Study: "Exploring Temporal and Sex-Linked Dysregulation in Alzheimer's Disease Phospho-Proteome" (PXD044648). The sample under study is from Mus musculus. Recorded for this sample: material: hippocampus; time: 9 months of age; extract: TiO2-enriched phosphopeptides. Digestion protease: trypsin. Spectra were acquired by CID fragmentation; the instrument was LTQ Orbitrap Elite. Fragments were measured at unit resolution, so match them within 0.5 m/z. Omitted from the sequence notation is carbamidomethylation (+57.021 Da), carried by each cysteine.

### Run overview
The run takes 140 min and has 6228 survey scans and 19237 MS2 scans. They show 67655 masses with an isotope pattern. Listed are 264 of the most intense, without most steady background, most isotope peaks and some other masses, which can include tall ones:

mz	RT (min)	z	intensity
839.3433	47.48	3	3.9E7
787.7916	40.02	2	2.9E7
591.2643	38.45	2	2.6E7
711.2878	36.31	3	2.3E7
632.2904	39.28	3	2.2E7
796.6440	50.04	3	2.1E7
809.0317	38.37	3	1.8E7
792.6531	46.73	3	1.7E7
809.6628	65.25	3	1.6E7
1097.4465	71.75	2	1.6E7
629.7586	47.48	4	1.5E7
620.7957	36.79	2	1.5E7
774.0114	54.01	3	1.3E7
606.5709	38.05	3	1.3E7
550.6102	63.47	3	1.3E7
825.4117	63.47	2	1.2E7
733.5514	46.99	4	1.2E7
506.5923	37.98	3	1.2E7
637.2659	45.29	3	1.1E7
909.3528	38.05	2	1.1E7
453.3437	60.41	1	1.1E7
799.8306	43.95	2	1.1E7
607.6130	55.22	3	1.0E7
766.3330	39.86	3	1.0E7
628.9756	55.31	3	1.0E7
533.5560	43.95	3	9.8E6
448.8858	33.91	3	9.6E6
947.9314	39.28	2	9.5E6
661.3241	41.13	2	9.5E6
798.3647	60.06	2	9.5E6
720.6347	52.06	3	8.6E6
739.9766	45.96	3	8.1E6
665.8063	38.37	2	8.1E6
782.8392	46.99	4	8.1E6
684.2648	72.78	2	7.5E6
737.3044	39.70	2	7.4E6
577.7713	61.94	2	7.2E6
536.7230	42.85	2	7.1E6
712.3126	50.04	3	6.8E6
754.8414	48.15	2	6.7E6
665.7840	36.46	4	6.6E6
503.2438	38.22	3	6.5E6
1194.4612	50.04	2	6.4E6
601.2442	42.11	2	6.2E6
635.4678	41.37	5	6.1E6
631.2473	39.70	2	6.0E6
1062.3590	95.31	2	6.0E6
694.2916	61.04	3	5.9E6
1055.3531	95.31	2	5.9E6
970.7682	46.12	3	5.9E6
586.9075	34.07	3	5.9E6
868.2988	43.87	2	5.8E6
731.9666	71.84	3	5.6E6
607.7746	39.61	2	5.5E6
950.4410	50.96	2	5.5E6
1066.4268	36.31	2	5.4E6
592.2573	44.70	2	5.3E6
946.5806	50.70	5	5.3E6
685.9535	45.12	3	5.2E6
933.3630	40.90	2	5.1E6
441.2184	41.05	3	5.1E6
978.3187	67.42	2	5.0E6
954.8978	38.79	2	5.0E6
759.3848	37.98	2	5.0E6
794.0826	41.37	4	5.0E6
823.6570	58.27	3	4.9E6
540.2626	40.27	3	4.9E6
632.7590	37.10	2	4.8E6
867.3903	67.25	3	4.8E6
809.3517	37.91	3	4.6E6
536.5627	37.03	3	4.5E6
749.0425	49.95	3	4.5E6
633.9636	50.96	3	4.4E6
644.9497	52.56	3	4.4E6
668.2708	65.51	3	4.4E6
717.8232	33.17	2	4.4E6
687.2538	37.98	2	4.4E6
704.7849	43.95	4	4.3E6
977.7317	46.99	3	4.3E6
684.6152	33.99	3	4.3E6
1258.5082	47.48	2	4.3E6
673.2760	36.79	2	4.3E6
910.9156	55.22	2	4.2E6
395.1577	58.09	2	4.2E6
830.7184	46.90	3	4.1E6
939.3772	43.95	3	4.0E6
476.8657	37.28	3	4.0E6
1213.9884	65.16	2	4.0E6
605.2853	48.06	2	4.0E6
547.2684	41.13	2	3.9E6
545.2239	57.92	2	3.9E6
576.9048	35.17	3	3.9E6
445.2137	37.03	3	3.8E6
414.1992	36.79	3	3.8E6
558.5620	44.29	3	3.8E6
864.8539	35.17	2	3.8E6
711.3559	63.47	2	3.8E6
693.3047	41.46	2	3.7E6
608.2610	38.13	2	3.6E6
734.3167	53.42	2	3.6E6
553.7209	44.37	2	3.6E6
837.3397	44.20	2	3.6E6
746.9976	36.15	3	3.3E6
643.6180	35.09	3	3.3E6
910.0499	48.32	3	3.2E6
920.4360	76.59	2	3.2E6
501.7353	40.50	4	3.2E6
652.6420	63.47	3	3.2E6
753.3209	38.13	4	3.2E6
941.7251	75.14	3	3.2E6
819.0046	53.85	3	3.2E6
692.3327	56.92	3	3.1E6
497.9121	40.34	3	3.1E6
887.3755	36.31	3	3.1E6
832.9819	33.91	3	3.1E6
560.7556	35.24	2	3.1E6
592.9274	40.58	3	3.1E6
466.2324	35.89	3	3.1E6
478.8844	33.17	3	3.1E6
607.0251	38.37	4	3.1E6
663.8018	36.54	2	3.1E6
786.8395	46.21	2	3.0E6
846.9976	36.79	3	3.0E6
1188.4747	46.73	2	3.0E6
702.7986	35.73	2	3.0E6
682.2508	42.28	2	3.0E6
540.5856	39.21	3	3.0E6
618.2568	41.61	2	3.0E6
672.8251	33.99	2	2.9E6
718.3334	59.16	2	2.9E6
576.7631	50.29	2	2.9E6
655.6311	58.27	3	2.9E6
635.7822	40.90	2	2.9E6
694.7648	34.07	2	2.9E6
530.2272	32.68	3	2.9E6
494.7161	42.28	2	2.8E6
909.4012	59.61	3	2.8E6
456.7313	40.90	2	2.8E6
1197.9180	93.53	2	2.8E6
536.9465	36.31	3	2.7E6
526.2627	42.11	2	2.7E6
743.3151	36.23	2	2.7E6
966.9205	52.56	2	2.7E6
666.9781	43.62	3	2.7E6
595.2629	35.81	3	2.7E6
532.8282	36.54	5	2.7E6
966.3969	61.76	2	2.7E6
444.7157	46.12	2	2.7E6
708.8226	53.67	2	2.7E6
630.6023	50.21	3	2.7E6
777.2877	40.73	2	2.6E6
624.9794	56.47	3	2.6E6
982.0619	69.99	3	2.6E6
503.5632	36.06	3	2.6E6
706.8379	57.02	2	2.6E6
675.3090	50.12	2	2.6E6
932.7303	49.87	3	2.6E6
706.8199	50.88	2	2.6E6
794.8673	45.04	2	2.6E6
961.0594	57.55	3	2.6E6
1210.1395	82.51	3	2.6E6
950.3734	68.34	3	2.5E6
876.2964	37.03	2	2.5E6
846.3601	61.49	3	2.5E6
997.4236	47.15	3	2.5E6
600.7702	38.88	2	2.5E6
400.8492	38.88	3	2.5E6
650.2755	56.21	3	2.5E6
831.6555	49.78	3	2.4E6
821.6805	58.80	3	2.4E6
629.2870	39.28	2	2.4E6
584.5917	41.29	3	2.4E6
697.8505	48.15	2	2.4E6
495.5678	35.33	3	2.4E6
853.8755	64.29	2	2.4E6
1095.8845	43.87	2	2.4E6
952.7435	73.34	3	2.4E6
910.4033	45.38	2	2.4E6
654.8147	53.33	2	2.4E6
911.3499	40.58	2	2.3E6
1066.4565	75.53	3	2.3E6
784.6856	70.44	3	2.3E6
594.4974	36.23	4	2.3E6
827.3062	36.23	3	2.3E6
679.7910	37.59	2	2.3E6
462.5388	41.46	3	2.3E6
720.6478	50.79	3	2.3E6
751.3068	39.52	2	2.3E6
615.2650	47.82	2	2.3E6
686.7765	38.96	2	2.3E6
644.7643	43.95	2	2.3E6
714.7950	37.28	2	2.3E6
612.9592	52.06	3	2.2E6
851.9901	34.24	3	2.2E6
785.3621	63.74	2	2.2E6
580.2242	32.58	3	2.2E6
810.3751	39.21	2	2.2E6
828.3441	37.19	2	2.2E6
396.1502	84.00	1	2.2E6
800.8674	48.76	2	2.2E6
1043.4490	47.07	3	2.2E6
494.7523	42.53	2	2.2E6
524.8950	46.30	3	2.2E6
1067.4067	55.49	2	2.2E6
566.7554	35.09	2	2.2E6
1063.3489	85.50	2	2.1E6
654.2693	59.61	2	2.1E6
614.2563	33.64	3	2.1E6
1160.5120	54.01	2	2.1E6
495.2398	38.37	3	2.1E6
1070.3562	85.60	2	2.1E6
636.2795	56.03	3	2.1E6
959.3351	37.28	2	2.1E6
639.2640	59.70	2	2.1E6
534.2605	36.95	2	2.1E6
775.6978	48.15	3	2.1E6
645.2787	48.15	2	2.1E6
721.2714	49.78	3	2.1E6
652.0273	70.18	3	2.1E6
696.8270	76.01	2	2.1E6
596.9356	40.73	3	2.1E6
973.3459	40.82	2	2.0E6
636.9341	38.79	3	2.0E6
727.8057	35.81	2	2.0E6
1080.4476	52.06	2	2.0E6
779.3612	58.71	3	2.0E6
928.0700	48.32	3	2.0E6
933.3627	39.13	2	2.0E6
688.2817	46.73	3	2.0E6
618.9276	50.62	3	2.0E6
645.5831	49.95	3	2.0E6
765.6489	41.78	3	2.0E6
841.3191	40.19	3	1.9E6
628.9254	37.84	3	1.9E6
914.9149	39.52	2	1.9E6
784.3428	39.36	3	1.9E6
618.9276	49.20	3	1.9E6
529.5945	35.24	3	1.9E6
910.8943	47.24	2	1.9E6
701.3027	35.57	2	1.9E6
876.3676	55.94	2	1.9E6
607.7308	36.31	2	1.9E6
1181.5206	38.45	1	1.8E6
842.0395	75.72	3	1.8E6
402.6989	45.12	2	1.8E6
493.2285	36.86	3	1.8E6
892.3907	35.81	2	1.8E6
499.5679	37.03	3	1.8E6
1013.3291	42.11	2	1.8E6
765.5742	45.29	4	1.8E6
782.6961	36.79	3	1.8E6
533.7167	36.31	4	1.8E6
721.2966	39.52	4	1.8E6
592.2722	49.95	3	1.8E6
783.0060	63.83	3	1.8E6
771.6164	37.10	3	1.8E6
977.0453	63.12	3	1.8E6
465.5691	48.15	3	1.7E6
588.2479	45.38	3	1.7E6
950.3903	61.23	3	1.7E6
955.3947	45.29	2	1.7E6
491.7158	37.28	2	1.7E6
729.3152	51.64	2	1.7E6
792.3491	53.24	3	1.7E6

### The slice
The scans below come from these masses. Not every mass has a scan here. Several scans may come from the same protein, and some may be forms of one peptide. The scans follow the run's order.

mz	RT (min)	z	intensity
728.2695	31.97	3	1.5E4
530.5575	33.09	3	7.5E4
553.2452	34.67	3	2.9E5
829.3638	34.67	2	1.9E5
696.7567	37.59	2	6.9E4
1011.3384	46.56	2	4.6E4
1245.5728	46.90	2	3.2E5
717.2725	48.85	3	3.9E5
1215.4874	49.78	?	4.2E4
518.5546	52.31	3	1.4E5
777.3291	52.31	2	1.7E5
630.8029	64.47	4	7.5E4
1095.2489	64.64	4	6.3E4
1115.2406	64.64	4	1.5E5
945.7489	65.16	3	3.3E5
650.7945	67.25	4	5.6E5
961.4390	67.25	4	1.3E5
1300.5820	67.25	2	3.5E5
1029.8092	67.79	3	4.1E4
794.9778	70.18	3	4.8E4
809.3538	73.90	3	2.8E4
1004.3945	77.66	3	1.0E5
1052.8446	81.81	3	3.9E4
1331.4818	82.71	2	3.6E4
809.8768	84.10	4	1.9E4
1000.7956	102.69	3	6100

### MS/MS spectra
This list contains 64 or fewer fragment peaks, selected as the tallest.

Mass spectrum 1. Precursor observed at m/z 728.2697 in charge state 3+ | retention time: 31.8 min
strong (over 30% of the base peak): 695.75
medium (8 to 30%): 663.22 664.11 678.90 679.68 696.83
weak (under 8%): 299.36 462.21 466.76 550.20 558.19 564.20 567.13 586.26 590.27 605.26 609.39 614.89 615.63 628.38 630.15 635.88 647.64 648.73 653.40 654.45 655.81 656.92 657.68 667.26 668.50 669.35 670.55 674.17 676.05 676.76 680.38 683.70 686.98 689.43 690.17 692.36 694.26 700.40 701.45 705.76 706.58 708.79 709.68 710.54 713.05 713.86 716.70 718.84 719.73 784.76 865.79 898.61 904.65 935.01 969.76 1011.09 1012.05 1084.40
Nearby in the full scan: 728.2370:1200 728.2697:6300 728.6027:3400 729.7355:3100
Proposed sequence: SGRQESDEDS(ph)DSDQPS(ph)RK (confidence 30%); alternatively SGRQESDEDS(ph)DS(ph)DQPSRK (confidence 15%); alternatively SGRQES(ph)DEDS(ph)DSDQPSRK (confidence 10%); alternatively SGRQESDEDSDS(ph)DQPS(ph)RK (confidence 10%); alternatively another sequence or form (confidence 35%)
The doubt is over which residue is modified.
From: RNA polymerase-associated protein CTR9 homolog (Ctr9, Q62018), if the peptide is right
Fragment matches (top candidate):
  299.36 y5-H3PO4++
  567.13 y4
  663.22 y11-H3PO4++
  695.75 prec-H3PO4+++

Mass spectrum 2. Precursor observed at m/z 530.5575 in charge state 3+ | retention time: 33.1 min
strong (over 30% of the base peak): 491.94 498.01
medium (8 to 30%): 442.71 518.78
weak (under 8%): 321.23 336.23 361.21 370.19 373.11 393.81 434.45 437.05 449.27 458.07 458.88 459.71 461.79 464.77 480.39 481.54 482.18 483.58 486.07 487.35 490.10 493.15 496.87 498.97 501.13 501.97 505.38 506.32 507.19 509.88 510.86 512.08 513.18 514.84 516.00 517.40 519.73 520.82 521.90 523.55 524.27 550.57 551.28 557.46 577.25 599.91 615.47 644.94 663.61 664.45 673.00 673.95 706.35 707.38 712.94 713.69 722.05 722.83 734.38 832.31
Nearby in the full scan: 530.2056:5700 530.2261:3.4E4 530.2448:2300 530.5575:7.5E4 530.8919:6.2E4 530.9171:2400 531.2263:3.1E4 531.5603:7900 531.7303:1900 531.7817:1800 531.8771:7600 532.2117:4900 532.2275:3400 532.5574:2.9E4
Proposed sequence: DKKES(ph)TDESEVDK (confidence 90%); alternatively DKKEST(ph)DESEVDK (confidence 10%)
The doubt is over which residue is modified.
From: Leucine-rich repeat-containing protein 7 (Lrrc7, Q80TE7)
Fragment matches (top candidate):
  393.81 b7-H3PO4++
  442.71 b7++
  498.01 prec-H3PO4+++
  501.13 b4
  577.25 y5
  706.35 y6
  707.38 y6 isotope

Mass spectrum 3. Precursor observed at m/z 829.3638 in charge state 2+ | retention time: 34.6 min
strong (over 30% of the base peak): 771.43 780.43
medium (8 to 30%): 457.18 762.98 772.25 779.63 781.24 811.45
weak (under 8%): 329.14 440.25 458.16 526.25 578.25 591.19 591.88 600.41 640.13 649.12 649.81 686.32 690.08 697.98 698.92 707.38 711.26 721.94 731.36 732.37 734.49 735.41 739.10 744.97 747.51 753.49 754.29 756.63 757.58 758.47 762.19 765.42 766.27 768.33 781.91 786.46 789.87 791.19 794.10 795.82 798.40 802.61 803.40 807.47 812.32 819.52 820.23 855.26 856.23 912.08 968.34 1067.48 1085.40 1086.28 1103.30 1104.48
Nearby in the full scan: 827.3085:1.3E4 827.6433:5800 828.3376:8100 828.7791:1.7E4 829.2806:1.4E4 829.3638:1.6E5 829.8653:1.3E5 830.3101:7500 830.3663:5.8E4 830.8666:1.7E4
Proposed sequence: STGDSQNLGSSS(ph)PGRK (confidence 90%); alternatively STGDSQNLGSS(ph)SPGRK (confidence 5%)
The doubt is over which residue is modified.
From: Growth arrest-specific protein 7 (Gas7, Q60780)
Fragment matches (top candidate):
  457.18 y4
  458.16 y4 isotope
  526.25 y5-H3PO4
  600.41 y12-H3PO4++
  649.12 y12++
  735.41 y14++
  780.43 prec-H3PO4++
  820.23 prec-H2O++
  855.26 y8
  856.23 y8 isotope
  1103.30 b12-H3PO4
  1104.48 b12-H3PO4 isotope

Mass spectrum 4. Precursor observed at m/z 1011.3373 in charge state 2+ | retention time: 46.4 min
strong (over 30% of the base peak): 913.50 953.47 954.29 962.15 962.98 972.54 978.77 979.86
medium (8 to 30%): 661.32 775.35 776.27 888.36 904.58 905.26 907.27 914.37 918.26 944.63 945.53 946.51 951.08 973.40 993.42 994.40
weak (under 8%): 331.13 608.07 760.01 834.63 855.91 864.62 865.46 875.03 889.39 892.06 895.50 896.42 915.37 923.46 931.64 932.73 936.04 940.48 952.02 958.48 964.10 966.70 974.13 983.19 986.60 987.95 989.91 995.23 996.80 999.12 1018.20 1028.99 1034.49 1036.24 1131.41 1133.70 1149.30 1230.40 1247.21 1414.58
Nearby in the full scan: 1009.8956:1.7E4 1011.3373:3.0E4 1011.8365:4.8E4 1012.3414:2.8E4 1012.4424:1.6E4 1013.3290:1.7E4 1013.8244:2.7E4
Proposed sequence: S(ph)AS(ph)SDTS(ph)EELNSQDSPK (confidence 35%); alternatively S(ph)ASS(ph)DTS(ph)EELNSQDSPK (confidence 25%); alternatively S(ph)AS(ph)SDT(ph)SEELNSQDSPK (confidence 10%); alternatively S(ph)ASS(ph)DT(ph)SEELNSQDSPK (confidence 5%); alternatively another sequence or form (confidence 25%)
The doubt is over which residue is modified.
From: Na(+)/H(+) exchange regulatory cofactor NHE-RF1 (Nherf1, P70441), if the peptide is right
Fragment matches (top candidate):
  331.13 y3
  608.07 b5
  661.32 y6
  760.01 y14-H3PO4++
  775.35 y7
  888.36 y8
  889.39 y8 isotope
  907.27 b8-H3PO4
  962.15 prec-H3PO4++
  1036.24 b9-H3PO4
  1149.30 b10-H3PO4
  1247.21 b10
  1414.58 y12

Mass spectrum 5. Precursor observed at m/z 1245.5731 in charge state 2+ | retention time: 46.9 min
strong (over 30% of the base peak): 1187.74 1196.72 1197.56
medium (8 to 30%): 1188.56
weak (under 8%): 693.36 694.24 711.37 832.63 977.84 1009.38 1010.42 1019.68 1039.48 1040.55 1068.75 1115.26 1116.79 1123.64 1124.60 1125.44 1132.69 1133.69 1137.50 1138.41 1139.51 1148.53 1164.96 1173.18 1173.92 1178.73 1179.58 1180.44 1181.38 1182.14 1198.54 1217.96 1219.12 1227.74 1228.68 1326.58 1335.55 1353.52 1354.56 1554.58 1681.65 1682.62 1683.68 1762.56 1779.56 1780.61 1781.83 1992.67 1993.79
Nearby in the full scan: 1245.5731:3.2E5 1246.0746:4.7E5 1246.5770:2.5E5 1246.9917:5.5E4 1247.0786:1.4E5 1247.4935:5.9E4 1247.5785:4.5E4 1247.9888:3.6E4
Proposed sequence: GSPIVQEPEEASEPKEESS(ph)PRK (confidence 50%); alternatively GSPIVQEPEEAS(ph)EPKEESSPRK (confidence 40%); alternatively GSPIVQEPEEASEPKEES(ph)SPRK (confidence 10%)
The doubt is over which residue is modified.
From: Ankyrin-2 (Ank2, Q8C8R3)
Fragment matches (top candidate):
  1019.68 y18-H3PO4++
  1039.48 y9-H3PO4
  1124.60 y20-H3PO4++
  1196.72 prec-H3PO4++
  1326.58 y12-H3PO4
  1681.65 y15-H3PO4

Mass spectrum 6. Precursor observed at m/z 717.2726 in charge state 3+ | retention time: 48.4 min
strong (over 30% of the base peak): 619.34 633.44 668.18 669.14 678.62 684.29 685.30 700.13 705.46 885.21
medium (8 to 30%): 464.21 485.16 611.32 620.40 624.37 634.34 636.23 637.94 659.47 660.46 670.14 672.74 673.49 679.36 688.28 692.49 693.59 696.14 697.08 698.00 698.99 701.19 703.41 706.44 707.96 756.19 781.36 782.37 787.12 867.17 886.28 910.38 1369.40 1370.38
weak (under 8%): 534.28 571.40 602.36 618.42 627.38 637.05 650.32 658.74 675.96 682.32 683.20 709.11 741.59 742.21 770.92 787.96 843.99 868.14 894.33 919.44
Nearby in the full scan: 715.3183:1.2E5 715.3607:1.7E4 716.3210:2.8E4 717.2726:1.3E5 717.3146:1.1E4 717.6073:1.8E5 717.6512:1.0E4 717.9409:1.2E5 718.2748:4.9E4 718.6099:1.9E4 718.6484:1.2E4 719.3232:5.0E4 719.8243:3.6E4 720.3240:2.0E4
Proposed sequence: ESES(ph)DQEPEEEIGM(ox)TSEK (confidence 50%); alternatively ES(ph)ESDQEPEEEIGM(ox)TSEK (confidence 40%)
The doubt is over which residue is modified.
From: Ankyrin-2 (Ank2, Q8C8R3)
Fragment matches (top candidate):
  464.21 y4
  485.16 a4
  611.32 y5
  624.37 y11-H2O++
  633.44 y11++
  636.23 b11-H3PO4++
  650.32 y6-H2O
  668.18 y6
  684.29 prec-H3PO4+++
  698.00 y12++
  741.59 b12++
  756.19 b6
  781.36 y7
  782.37 y7 isotope
  787.12 b7-H3PO4
  787.96 b7-H3PO4 isotope
  843.99 b14++
  867.17 b7-H2O
  885.21 b7
  886.28 b7 isotope
  910.38 y8
  1369.40 b11
  1370.38 b11 isotope

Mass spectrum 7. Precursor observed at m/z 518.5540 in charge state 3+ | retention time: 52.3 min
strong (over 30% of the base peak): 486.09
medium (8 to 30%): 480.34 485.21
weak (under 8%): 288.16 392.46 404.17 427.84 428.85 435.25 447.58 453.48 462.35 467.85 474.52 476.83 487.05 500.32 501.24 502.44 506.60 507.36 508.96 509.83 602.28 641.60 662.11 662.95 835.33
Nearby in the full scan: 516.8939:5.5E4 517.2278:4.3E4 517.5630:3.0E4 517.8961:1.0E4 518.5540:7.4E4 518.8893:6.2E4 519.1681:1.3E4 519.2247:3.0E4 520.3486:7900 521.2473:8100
Proposed sequence: IRQSDS(ph)NAS(ph)FLR (confidence 85%); alternatively IRQS(ph)DSNAS(ph)FLR (confidence 15%)
The doubt is over which residue is modified.
From: a variant or close relative of Ankyrin-2 (Ank2, Q8C8R3)
Fragment matches (top candidate):
  427.84 b8-H3PO4++
  476.83 b8++
  485.21 b4
  486.09 prec-H3PO4+++
  602.28 y4

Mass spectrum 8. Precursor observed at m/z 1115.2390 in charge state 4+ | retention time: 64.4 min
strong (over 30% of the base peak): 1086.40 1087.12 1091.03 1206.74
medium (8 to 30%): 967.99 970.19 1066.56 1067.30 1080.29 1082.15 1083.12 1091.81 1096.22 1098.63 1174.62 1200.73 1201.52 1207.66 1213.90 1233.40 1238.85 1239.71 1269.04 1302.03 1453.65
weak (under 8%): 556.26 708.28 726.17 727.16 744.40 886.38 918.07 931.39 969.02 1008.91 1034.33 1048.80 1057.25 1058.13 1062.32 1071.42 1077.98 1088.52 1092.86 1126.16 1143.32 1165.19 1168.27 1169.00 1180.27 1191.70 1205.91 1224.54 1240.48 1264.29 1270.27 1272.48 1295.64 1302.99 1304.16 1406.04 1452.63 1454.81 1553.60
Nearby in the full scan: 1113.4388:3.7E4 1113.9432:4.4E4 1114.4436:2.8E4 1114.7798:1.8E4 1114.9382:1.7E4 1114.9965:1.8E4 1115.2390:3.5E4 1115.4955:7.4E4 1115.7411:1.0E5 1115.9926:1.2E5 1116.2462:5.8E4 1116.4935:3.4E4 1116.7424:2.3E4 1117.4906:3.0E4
Proposed sequence: TPEDISTPPEGT(ph)KPCLQTPVTS(ph)ERGS(ph)PIVQEPEEASEPK (confidence 10%); alternatively TPEDIST(ph)PPEGTKPCLQTPVTS(ph)ERGS(ph)PIVQEPEEASEPK (confidence 10%); alternatively TPEDISTPPEGTKPCLQT(ph)PVTS(ph)ERGS(ph)PIVQEPEEASEPK (confidence 5%); alternatively TPEDIS(ph)TPPEGTKPCLQTPVTS(ph)ERGS(ph)PIVQEPEEASEPK (confidence 5%); alternatively another sequence or form (confidence 70%)
The doubt is over which residue is modified.
From: Ankyrin-2 (Ank2, Q8C8R3), if the peptide is right
Fragment matches (top candidate):
  556.26 b5
  744.40 b7
  886.38 y8
  967.99 b18-H3PO4++
  970.19 b26-H3PO4+++
  1091.03 prec-H3PO4++++
  1174.62 y30+++
  1206.74 y31+++
  1213.90 y21++
  1224.54 y11-H2O
  1238.85 y32+++
  1452.63 y13

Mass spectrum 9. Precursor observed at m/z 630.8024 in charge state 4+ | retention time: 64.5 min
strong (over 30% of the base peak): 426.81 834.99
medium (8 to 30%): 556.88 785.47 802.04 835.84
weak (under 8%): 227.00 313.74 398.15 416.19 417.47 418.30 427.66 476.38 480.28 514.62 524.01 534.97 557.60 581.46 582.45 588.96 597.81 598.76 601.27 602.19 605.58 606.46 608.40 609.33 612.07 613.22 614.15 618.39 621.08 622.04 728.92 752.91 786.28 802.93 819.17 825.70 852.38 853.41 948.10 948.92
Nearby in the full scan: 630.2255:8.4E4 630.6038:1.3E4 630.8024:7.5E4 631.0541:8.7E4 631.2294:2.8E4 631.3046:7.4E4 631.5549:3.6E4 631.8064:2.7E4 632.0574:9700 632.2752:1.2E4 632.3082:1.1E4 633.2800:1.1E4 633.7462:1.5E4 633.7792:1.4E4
Proposed sequence: KGSSEES(ph)VDEDRGLVPEPLPTAK (confidence 60%); alternatively KGSS(ph)EESVDEDRGLVPEPLPTAK (confidence 15%); alternatively KGS(ph)SEESVDEDRGLVPEPLPTAK (confidence 15%)
The doubt is over which residue is modified.
From: Ankyrin-2 (Ank2, Q8C8R3)
Fragment matches (top candidate):
  313.74 y6++
  416.19 y4
  426.81 y12+++ or y8++
  476.38 y9++
  556.88 b15+++ or b16-H3PO4+++
  608.40 y6-H2O
  609.33 y6-H2O isotope
  785.47 b14++
  819.17 y15++
  834.99 b15++
  852.38 y8
  853.41 y8 isotope

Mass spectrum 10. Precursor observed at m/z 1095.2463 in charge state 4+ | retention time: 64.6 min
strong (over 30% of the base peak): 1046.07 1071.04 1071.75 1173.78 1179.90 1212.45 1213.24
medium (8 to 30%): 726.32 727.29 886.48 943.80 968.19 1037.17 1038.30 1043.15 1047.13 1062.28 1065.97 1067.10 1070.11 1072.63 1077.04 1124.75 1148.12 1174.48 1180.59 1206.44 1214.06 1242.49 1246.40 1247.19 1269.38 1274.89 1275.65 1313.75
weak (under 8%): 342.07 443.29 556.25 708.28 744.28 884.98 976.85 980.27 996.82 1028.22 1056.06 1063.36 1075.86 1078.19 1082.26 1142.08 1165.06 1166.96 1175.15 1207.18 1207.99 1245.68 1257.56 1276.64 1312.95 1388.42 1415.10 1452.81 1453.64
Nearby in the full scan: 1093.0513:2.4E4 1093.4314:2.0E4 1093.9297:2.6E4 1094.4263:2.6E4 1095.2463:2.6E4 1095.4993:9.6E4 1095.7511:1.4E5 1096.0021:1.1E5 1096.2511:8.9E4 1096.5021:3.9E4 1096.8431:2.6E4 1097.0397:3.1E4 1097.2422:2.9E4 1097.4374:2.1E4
Proposed sequence: TPEDISTPPEGT(ph)KPCLQTPVTSERGSPIVQEPEEAS(ph)EPK (confidence 15%); alternatively TPEDIST(ph)PPEGTKPCLQTPVTSERGS(ph)PIVQEPEEASEPK (confidence 10%); alternatively TPEDISTPPEGT(ph)KPCLQTPVTSERGS(ph)PIVQEPEEASEPK (confidence 10%); alternatively TPEDIS(ph)TPPEGTKPCLQTPVTSERGS(ph)PIVQEPEEASEPK (confidence 10%); alternatively another sequence or form (confidence 55%)
The doubt is over which residue is modified.
From: Ankyrin-2 (Ank2, Q8C8R3), if the peptide is right
Fragment matches (top candidate):
  443.29 b4
  556.25 b5
  726.32 b7-H2O
  744.28 b7
  968.19 b18-H3PO4++
  1065.97 b20-H3PO4++ or b19++
  1071.04 prec-H3PO4++++
  1173.78 y21++
  1175.15 y22-H3PO4++
  1179.90 y31+++ or y32-H3PO4+++
  1206.44 y10-NH3 or y32-H2O+++
  1212.45 y32+++

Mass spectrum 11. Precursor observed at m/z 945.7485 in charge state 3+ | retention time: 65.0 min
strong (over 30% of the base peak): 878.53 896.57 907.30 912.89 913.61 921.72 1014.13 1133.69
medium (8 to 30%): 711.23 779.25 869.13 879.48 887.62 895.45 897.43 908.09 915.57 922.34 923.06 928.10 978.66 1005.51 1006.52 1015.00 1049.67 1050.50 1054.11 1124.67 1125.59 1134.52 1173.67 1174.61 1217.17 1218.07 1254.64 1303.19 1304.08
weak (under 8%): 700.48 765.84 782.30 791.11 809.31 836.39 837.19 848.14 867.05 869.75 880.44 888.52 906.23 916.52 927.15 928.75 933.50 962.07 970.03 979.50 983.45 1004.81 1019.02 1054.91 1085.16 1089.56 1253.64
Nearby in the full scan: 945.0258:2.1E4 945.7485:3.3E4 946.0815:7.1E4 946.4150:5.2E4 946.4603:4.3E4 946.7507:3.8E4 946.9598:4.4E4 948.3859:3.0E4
Proposed sequence: TEGDSPAAALS(ph)PQMHQEPVQQDFSGK (confidence 60%); alternatively TEGDS(ph)PAAALSPQMHQEPVQQDFSGK (confidence 35%)
The doubt is over which residue is modified.
From: Ankyrin-2 (Ank2, Q8C8R3)
Fragment matches (top candidate):
  711.23 b8-H2O
  765.84 y13++
  782.30 b9-H2O
  809.31 y7
  867.05 b17-H3PO4++
  878.53 y15++
  895.45 b10-H2O
  915.57 b18-H3PO4++
  962.07 y16++
  1005.51 y9
  1006.52 y9 isotope
  1014.13 b19++
  1054.11 y18++
  1089.56 y19++
  1173.67 y21++
  1217.17 y22++
  1303.19 y24++

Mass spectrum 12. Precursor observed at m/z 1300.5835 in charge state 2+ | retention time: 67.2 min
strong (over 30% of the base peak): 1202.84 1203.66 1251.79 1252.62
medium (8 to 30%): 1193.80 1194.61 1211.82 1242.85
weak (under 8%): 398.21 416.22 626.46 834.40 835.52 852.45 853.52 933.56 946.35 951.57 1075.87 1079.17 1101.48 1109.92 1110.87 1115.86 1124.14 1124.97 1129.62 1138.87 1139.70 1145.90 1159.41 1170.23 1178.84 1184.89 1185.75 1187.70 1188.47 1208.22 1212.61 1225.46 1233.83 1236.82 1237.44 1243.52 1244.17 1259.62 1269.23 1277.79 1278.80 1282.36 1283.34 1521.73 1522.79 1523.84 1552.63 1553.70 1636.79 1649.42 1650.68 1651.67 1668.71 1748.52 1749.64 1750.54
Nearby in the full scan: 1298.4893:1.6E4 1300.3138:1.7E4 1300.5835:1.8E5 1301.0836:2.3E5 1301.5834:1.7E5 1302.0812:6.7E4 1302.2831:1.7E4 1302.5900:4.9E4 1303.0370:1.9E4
Proposed sequence: KGS(ph)S(ph)EESVDEDRGLVPEPLPTAK (confidence 40%); alternatively KGS(ph)SEES(ph)VDEDRGLVPEPLPTAK (confidence 30%); alternatively KGSS(ph)EES(ph)VDEDRGLVPEPLPTAK (confidence 30%)
The doubt is over which residue is modified.
From: Ankyrin-2 (Ank2, Q8C8R3)
Fragment matches (top candidate):
  626.46 y6
  834.40 y8-H2O
  835.52 y8-H2O isotope
  852.45 y8
  853.52 y8 isotope
  951.57 y9
  1079.17 b9
  1187.70 y22-H3PO4++
  1208.22 b10
  1225.46 b11-H3PO4
  1251.79 prec-H3PO4++
  1277.79 y12
  1278.80 y12 isotope
  1521.73 y14
  1522.79 y14 isotope
  1636.79 y15
  1650.68 b15-H3PO4
  1651.67 b15-H3PO4 isotope
  1748.52 b15
  1749.64 b15 isotope

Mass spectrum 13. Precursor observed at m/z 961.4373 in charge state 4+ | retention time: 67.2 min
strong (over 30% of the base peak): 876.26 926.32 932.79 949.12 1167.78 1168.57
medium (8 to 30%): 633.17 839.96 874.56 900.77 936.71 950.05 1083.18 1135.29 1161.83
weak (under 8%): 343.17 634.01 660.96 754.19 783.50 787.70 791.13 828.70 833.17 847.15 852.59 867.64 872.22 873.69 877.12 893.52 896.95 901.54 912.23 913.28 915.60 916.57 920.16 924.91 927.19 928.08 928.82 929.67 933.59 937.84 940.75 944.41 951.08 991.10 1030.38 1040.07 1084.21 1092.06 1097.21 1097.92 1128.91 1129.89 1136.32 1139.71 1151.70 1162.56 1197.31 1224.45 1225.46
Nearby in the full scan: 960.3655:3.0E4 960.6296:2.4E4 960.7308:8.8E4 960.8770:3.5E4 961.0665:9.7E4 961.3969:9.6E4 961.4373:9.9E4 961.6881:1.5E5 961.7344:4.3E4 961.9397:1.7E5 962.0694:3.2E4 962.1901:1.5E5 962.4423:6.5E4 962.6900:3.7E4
Proposed sequence: ATAVPDSLCKT(ph)PEDIST(ph)PPEGTKPCLQTPVTSER (confidence 30%); alternatively ATAVPDS(ph)LCKTPEDIST(ph)PPEGTKPCLQTPVTSER (confidence 15%); alternatively ATAVPDSLCKT(ph)PEDIS(ph)TPPEGTKPCLQTPVTSER (confidence 15%); alternatively ATAVPDS(ph)LCKTPEDIS(ph)TPPEGTKPCLQTPVTSER (confidence 10%); alternatively another sequence or form (confidence 30%)
The doubt is over which residue is modified.
From: Ankyrin-2 (Ank2, Q8C8R3), if the peptide is right
Fragment matches (top candidate):
  343.17 b4
  633.17 y17+++
  791.13 b15-H3PO4++
  839.96 b15++
  874.56 b16-H2O++
  900.77 y16++
  915.60 b9
  924.91 b17-H3PO4++
  949.12 y17++
  1083.18 y19++
  1135.29 y29+++ or b20++
  1139.71 y20++
  1167.78 y30+++

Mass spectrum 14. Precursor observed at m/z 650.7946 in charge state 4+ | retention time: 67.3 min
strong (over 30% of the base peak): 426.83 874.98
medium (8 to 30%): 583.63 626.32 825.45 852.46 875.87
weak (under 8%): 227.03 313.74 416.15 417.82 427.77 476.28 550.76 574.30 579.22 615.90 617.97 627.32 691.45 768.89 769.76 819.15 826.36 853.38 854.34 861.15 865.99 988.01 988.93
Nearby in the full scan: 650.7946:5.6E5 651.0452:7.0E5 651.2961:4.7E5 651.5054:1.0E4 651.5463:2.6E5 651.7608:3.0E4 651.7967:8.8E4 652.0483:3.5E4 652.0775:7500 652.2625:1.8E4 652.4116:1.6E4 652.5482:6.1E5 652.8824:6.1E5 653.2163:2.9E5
Proposed sequence: KGS(ph)S(ph)EESVDEDRGLVPEPLPTAK (confidence 35%); alternatively KGS(ph)SEES(ph)VDEDRGLVPEPLPTAK (confidence 30%); alternatively KGSS(ph)EES(ph)VDEDRGLVPEPLPTAK (confidence 25%)
The doubt is over which residue is modified.
From: Ankyrin-2 (Ank2, Q8C8R3)
Fragment matches (top candidate):
  313.74 y6++
  426.83 y12+++ or y8++
  583.63 b15+++ or b16-H3PO4+++
  626.32 y6
  627.32 y6 isotope
  768.89 b13++
  825.45 b14++
  852.46 y8
  853.38 y8 isotope
  874.98 b15++

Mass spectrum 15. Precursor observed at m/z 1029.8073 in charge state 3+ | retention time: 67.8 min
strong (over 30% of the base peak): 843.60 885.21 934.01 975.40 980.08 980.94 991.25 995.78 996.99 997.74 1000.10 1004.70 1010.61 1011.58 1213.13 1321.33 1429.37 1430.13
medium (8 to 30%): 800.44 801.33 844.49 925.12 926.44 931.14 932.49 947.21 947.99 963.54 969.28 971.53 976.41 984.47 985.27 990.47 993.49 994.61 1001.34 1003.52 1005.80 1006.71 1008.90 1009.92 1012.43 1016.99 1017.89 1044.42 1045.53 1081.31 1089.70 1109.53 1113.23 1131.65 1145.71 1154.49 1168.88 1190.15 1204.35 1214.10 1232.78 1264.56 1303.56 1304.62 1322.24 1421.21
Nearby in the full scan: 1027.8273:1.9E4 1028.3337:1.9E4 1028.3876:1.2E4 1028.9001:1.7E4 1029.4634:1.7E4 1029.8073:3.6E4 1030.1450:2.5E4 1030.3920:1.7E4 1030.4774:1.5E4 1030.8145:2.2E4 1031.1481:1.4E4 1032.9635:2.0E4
Proposed sequence: TQSESETQESLT(ph)PSEVTKPFPPSDASVK via the M+1 peak (confidence 65%); alternatively another sequence or form (confidence 35%)
From: Ankyrin-2 (Ank2, Q8C8R3), if the peptide is right
Fragment matches:
  800.44 y8
  801.33 y8 isotope
  843.60 y16++
  934.01 y17++
  947.21 y9 or y26-H2O+++
  990.47 y18++
  995.78 y27+++
  996.99 prec-H3PO4+++
  1044.42 y10
  1045.53 y10 isotope
  1213.13 y22++
  1303.56 b12-H3PO4
  1304.62 b12-H3PO4 isotope
  1321.33 y24++
  1421.21 b26++
  1429.37 y26++

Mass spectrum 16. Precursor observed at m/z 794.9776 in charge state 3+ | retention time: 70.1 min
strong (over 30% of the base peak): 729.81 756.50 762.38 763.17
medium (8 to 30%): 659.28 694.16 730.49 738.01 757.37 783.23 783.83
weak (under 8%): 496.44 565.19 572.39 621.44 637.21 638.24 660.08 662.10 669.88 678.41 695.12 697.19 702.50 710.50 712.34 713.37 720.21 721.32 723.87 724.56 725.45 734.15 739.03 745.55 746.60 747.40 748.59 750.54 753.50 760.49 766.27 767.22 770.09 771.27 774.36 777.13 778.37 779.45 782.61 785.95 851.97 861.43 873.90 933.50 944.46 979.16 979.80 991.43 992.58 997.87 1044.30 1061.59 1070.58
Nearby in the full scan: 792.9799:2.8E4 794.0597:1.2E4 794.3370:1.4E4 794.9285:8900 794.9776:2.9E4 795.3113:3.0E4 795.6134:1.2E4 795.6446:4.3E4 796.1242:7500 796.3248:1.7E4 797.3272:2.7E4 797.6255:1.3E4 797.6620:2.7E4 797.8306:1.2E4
Proposed sequence: HEGLAET(ph)PET(ph)S(ph)PESLSFSPK (confidence 30%); alternatively HEGLAET(ph)PETS(ph)PES(ph)LSFSPK (confidence 10%); alternatively HEGLAET(ph)PETS(ph)PESLSFS(ph)PK (confidence 5%); alternatively another sequence or form (confidence 55%)
The doubt is over which residue is modified.
From: Ankyrin-2 (Ank2, Q8C8R3), if the peptide is right
Fragment matches (top candidate):
  565.19 y5
  637.21 b6
  638.24 b6 isotope
  678.41 y6
  762.38 prec-H3PO4+++
  783.23 y13++
  991.43 y9
  992.58 y9 isotope
  1044.30 b9

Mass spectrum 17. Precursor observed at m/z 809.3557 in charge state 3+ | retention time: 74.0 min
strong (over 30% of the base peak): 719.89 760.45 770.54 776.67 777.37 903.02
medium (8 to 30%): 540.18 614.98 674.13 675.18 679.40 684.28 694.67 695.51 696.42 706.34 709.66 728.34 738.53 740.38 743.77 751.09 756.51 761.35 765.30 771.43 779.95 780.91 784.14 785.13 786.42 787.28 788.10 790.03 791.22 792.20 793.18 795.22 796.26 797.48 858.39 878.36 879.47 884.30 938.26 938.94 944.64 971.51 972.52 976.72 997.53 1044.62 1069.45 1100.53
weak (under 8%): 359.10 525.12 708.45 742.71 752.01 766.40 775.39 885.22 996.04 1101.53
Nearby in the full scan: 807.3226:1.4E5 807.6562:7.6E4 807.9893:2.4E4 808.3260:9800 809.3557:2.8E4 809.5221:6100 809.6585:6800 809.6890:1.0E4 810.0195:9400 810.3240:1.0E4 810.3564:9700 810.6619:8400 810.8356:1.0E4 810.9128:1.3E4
Proposed sequence: LAGDMGELALEGAEGQAEGST(ph)PDK (confidence 80%); alternatively LAGDMGELALEGAEGQAEGS(ph)TPDK (confidence 10%)
The doubt is over which residue is modified.
From: cAMP-dependent protein kinase inhibitor gamma (Pkig, O70139)
Fragment matches (top candidate):
  359.10 y3
  540.18 y4
  614.98 b13++ or y13-H3PO4++
  679.40 b14++ or y14-H3PO4++
  684.28 y6
  728.34 y14++
  776.67 prec-H3PO4+++
  785.13 y15++
  786.42 y8-H3PO4
  787.28 b8
  858.39 b9
  884.30 y8
  885.22 y8 isotope
  971.51 b10
  972.52 b10 isotope
  1069.45 y10
  1100.53 b11 or y11-H3PO4

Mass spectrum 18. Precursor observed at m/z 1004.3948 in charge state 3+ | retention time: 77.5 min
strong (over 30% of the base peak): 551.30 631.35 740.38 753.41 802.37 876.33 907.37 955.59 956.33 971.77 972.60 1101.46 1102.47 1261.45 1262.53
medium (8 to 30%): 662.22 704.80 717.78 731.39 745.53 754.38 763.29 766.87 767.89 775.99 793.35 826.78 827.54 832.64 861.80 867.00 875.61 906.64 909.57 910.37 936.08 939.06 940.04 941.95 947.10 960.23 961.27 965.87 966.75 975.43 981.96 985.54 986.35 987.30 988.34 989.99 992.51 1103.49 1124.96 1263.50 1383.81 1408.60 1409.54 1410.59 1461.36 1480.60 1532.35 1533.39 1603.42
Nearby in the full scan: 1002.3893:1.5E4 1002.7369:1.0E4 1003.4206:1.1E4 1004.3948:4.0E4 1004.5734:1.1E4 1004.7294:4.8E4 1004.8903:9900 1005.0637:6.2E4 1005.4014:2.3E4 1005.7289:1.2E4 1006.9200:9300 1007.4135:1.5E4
Proposed sequence: ATDS(ph)HS(ph)DSEEELAAFCPQLDDSTVAR (confidence 25%); alternatively ATDS(ph)HSDS(ph)EEELAAFCPQLDDSTVAR (confidence 15%); alternatively ATDSHS(ph)DS(ph)EEELAAFCPQLDDSTVAR (confidence 15%); alternatively AT(ph)DSHS(ph)DSEEELAAFCPQLDDSTVAR (confidence 10%); alternatively another sequence or form (confidence 35%)
The doubt is over which residue is modified.
From: Reticulophagy regulator 3 (Retreg3, Q9CQV4), if the peptide is right
Fragment matches (top candidate):
  551.30 y10++
  631.35 y11++
  704.80 y12++
  717.78 b13-H3PO4++
  731.39 b12++ or y13-H2O++
  740.38 y13++
  753.41 b14-H3PO4++
  763.29 y7
  766.87 b13++ or y14-H2O++
  775.99 y14++ or b7-H3PO4
  793.35 b14-H2O++
  802.37 b14++
  826.78 b15-H3PO4++
  832.64 y15++
  875.61 b15++
  876.33 y8
  906.64 b16-H3PO4++
  955.59 b16++ or b17-H3PO4++
  971.77 prec-H3PO4+++
  987.30 y9-NH3
  988.34 y9-NH3 isotope
  1101.46 y10
  1102.47 y10 isotope
  1124.96 b19++
  1261.45 y11
  1262.53 y11 isotope
  1383.81 b24++
  1408.60 y12
  1461.36 b12
  1532.35 b13
  1533.39 b13 isotope
  1603.42 b14

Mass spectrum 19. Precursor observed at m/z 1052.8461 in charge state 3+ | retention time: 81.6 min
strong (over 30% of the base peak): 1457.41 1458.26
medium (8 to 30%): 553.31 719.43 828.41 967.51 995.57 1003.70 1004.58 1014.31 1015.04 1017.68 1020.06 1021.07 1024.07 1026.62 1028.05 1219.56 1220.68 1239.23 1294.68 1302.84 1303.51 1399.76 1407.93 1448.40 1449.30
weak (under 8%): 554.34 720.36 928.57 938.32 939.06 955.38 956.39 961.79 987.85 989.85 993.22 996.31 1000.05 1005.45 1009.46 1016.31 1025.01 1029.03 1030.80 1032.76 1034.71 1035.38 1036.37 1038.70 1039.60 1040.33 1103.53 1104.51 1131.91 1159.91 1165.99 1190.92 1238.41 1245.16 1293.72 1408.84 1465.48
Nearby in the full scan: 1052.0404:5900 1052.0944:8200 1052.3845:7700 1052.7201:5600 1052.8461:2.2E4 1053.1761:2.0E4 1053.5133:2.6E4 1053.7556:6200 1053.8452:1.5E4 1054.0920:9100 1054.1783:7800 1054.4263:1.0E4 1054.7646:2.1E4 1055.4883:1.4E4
Proposed sequence: VQPPSPLPSSIDSNSS(ph)PEEATQFQPIVPK (confidence 50%); alternatively VQPPSPLPSSIDSNS(ph)SPEEATQFQPIVPK (confidence 15%); alternatively VQPPSPLPSSIDS(ph)NSSPEEATQFQPIVPK (confidence 10%); alternatively VQPPSPLPS(ph)SIDSNSSPEEATQFQPIVPK (confidence 5%); alternatively another sequence or form (confidence 20%)
The doubt is over which residue is modified.
From: Ankyrin-2 (Ank2, Q8C8R3), if the peptide is right
Fragment matches (top candidate):
  553.31 y5
  719.43 b7
  720.36 b7 isotope
  828.41 y7
  956.39 y8
  1015.04 b19++
  1039.60 y9-H2O
  1103.53 b11
  1219.56 y22++
  1302.84 b24++
  1448.40 b27-H2O++
  1457.41 b27++

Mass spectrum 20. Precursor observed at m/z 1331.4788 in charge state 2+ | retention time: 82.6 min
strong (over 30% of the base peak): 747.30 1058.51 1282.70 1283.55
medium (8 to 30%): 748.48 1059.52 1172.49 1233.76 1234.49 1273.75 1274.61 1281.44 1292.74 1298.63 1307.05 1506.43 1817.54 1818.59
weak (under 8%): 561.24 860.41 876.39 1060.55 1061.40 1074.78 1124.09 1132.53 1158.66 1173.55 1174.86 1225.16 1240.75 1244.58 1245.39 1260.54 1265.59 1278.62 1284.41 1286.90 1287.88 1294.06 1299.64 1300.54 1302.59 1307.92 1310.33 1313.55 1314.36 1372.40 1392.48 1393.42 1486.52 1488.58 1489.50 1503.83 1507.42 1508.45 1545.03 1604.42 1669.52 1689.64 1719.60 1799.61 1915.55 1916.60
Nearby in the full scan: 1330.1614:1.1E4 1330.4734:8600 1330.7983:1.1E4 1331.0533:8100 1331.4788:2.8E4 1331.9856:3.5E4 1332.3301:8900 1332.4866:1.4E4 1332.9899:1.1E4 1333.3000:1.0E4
Proposed sequence: GDEDFQS(ph)DSDS(ph)FNPTLWEEQR (confidence 60%); alternatively GDEDFQSDS(ph)DS(ph)FNPTLWEEQR (confidence 25%); alternatively another sequence or form (confidence 15%)
The doubt is over which residue is modified.
From: Leucine-rich repeat-containing protein 7 (Lrrc7, Q80TE7)
Fragment matches (top candidate):
  561.24 y4
  747.30 y5
  748.48 y5 isotope
  860.41 y6
  876.39 b8-H3PO4
  1058.51 y8
  1059.52 y8 isotope
  1172.49 y9
  1173.55 y9 isotope
  1282.70 prec-H3PO4++
  1302.59 y10-NH3
  1392.48 b12-H3PO4
  1393.42 b12-H3PO4 isotope
  1486.52 y11
  1506.43 b13-H3PO4
  1507.42 b13-H3PO4 isotope
  1604.42 b13
  1817.54 b16-H3PO4
  1818.59 b16-H3PO4 isotope
  1915.55 b16
  1916.60 b16 isotope

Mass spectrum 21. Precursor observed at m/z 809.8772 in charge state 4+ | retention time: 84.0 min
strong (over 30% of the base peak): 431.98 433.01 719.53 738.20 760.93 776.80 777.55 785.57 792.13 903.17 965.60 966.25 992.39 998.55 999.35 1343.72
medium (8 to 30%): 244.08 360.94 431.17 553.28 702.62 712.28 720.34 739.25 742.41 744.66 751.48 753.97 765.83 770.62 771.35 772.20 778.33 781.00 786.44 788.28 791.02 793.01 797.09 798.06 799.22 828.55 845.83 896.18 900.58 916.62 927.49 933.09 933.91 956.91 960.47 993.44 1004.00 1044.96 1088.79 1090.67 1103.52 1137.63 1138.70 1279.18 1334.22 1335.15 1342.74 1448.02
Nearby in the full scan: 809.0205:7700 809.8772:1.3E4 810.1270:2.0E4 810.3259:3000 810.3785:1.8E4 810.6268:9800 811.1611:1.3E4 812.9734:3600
Proposed sequence: VQPPSPLPSSIDS(ph)NSS(ph)PEEATQFQPIVPK (confidence 20%); alternatively VQPPSPLPSSIDSNSS(ph)PEEAT(ph)QFQPIVPK (confidence 15%); alternatively VQPPSPLPSSIDSNS(ph)S(ph)PEEATQFQPIVPK (confidence 10%); alternatively VQPPSPLPSS(ph)IDSNSS(ph)PEEATQFQPIVPK (confidence 10%); alternatively another sequence or form (confidence 45%)
The doubt is over which residue is modified.
From: Ankyrin-2 (Ank2, Q8C8R3), if the peptide is right
Fragment matches (top candidate):
  244.08 y2
  553.28 y5
  719.53 b7
  720.34 b7 isotope
  742.41 y13++
  785.57 prec-H3PO4++++
  828.55 y7 or b16-H3PO4++
  1090.67 b20++
  1103.52 b11
  1342.74 b24++

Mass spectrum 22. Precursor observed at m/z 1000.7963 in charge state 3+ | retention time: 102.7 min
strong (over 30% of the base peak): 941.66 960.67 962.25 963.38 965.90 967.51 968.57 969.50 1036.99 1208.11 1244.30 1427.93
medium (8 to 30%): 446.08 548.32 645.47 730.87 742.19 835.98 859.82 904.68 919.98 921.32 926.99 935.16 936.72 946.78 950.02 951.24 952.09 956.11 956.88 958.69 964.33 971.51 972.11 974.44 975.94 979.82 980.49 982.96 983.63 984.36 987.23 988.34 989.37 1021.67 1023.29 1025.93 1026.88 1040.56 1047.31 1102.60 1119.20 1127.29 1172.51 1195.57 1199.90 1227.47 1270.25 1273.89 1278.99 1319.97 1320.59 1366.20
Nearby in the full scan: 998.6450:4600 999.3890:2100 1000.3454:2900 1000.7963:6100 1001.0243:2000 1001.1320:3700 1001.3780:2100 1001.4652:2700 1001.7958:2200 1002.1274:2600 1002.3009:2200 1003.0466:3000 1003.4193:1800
Proposed sequence: DSELS(ph)PPTSAPSLVSFDDLAELTGQDTK (confidence 70%); alternatively DS(ph)ELSPPTSAPSLVSFDDLAELTGQDTK (confidence 10%); alternatively DSELSPPTS(ph)APSLVSFDDLAELTGQDTK (confidence 5%); alternatively another sequence or form (confidence 15%)
The doubt is over which residue is modified.
From: TNFAIP3-interacting protein 1 (Tnip1, Q9WUU8)
Fragment matches (top candidate):
  548.32 y5
  919.98 y17++
  962.25 y9
  1172.51 y11-H2O
  1195.57 y23++
  1278.99 y24++
  1319.97 b25++
  1427.93 b27++

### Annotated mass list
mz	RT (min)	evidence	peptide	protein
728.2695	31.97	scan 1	SGRQESDEDS(ph)DSDQPS(ph)RK (only a guess)	Ctr9, if the peptide is right
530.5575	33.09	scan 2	DKKES(ph)TDESEVDK (site uncertain)	Lrrc7
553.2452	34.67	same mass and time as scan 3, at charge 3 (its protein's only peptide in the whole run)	STGDSQNLGSSS(ph)PGRK (site uncertain)	Gas7 (rests on one peptide)
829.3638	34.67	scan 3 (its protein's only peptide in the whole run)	STGDSQNLGSSS(ph)PGRK (site uncertain)	Gas7 (rests on one peptide)
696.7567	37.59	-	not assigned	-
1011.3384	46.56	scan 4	S(ph)AS(ph)SDTS(ph)EELNSQDSPK (only a guess)	Nherf1, if the peptide is right
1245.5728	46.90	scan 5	GSPIVQEPEEASEPKEESS(ph)PRK (site uncertain)	Ank2
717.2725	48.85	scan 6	ESES(ph)DQEPEEEIGM(ox)TSEK (site uncertain)	Ank2
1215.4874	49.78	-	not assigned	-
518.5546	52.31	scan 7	IRQSDS(ph)NAS(ph)FLR (site uncertain)	a variant or close relative of Ank2
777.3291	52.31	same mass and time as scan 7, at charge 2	IRQSDS(ph)NAS(ph)FLR (site uncertain)	a variant or close relative of Ank2
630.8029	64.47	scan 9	KGSSEES(ph)VDEDRGLVPEPLPTAK (site uncertain)	Ank2
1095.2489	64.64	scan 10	TPEDISTPPEGT(ph)KPCLQTPVTSERGSPIVQEPEEAS(ph)EPK (only a guess)	Ank2, if the peptide is right
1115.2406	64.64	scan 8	TPEDISTPPEGT(ph)KPCLQTPVTS(ph)ERGS(ph)PIVQEPEEASEPK (only a guess)	Ank2, if the peptide is right
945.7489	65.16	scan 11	TEGDSPAAALS(ph)PQMHQEPVQQDFSGK (site uncertain)	Ank2
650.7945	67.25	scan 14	KGS(ph)S(ph)EESVDEDRGLVPEPLPTAK (site uncertain)	Ank2
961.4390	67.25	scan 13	ATAVPDSLCKT(ph)PEDIST(ph)PPEGTKPCLQTPVTSER (only a guess)	Ank2, if the peptide is right
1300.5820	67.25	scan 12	KGS(ph)S(ph)EESVDEDRGLVPEPLPTAK (site uncertain)	Ank2
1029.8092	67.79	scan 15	TQSESETQESLT(ph)PSEVTKPFPPSDASVK via the M+1 peak (uncertain)	Ank2, if the peptide is right
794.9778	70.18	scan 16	HEGLAET(ph)PET(ph)S(ph)PESLSFSPK (only a guess)	Ank2, if the peptide is right
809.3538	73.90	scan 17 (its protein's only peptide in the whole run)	LAGDMGELALEGAEGQAEGST(ph)PDK (site uncertain)	Pkig (rests on one peptide)
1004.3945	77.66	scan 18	ATDS(ph)HS(ph)DSEEELAAFCPQLDDSTVAR (only a guess)	Retreg3, if the peptide is right
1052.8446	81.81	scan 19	VQPPSPLPSSIDSNSS(ph)PEEATQFQPIVPK (only a guess)	Ank2, if the peptide is right
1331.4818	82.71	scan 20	GDEDFQS(ph)DSDS(ph)FNPTLWEEQR (site uncertain)	Lrrc7
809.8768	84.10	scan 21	VQPPSPLPSSIDS(ph)NSS(ph)PEEATQFQPIVPK (only a guess)	Ank2, if the peptide is right
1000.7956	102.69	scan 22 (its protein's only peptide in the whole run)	DSELS(ph)PPTSAPSLVSFDDLAELTGQDTK (site uncertain)	Tnip1 (rests on one peptide)

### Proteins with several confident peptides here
- Scans 2 and 20: 2 peptides of Leucine-rich repeat-containing protein 7 (Lrrc7, Q80TE7). These scans cover residues 433-453 and 662-674 of its 1490 residues.
- Scans 5, 6, 7, 9, 11, 12 and 14: 5 peptides of Ankyrin-2 (Ank2, Q8C8R3) or of its close relatives. Scans 8, 10, 13, 15, 16, 19 and 21 may belong here too.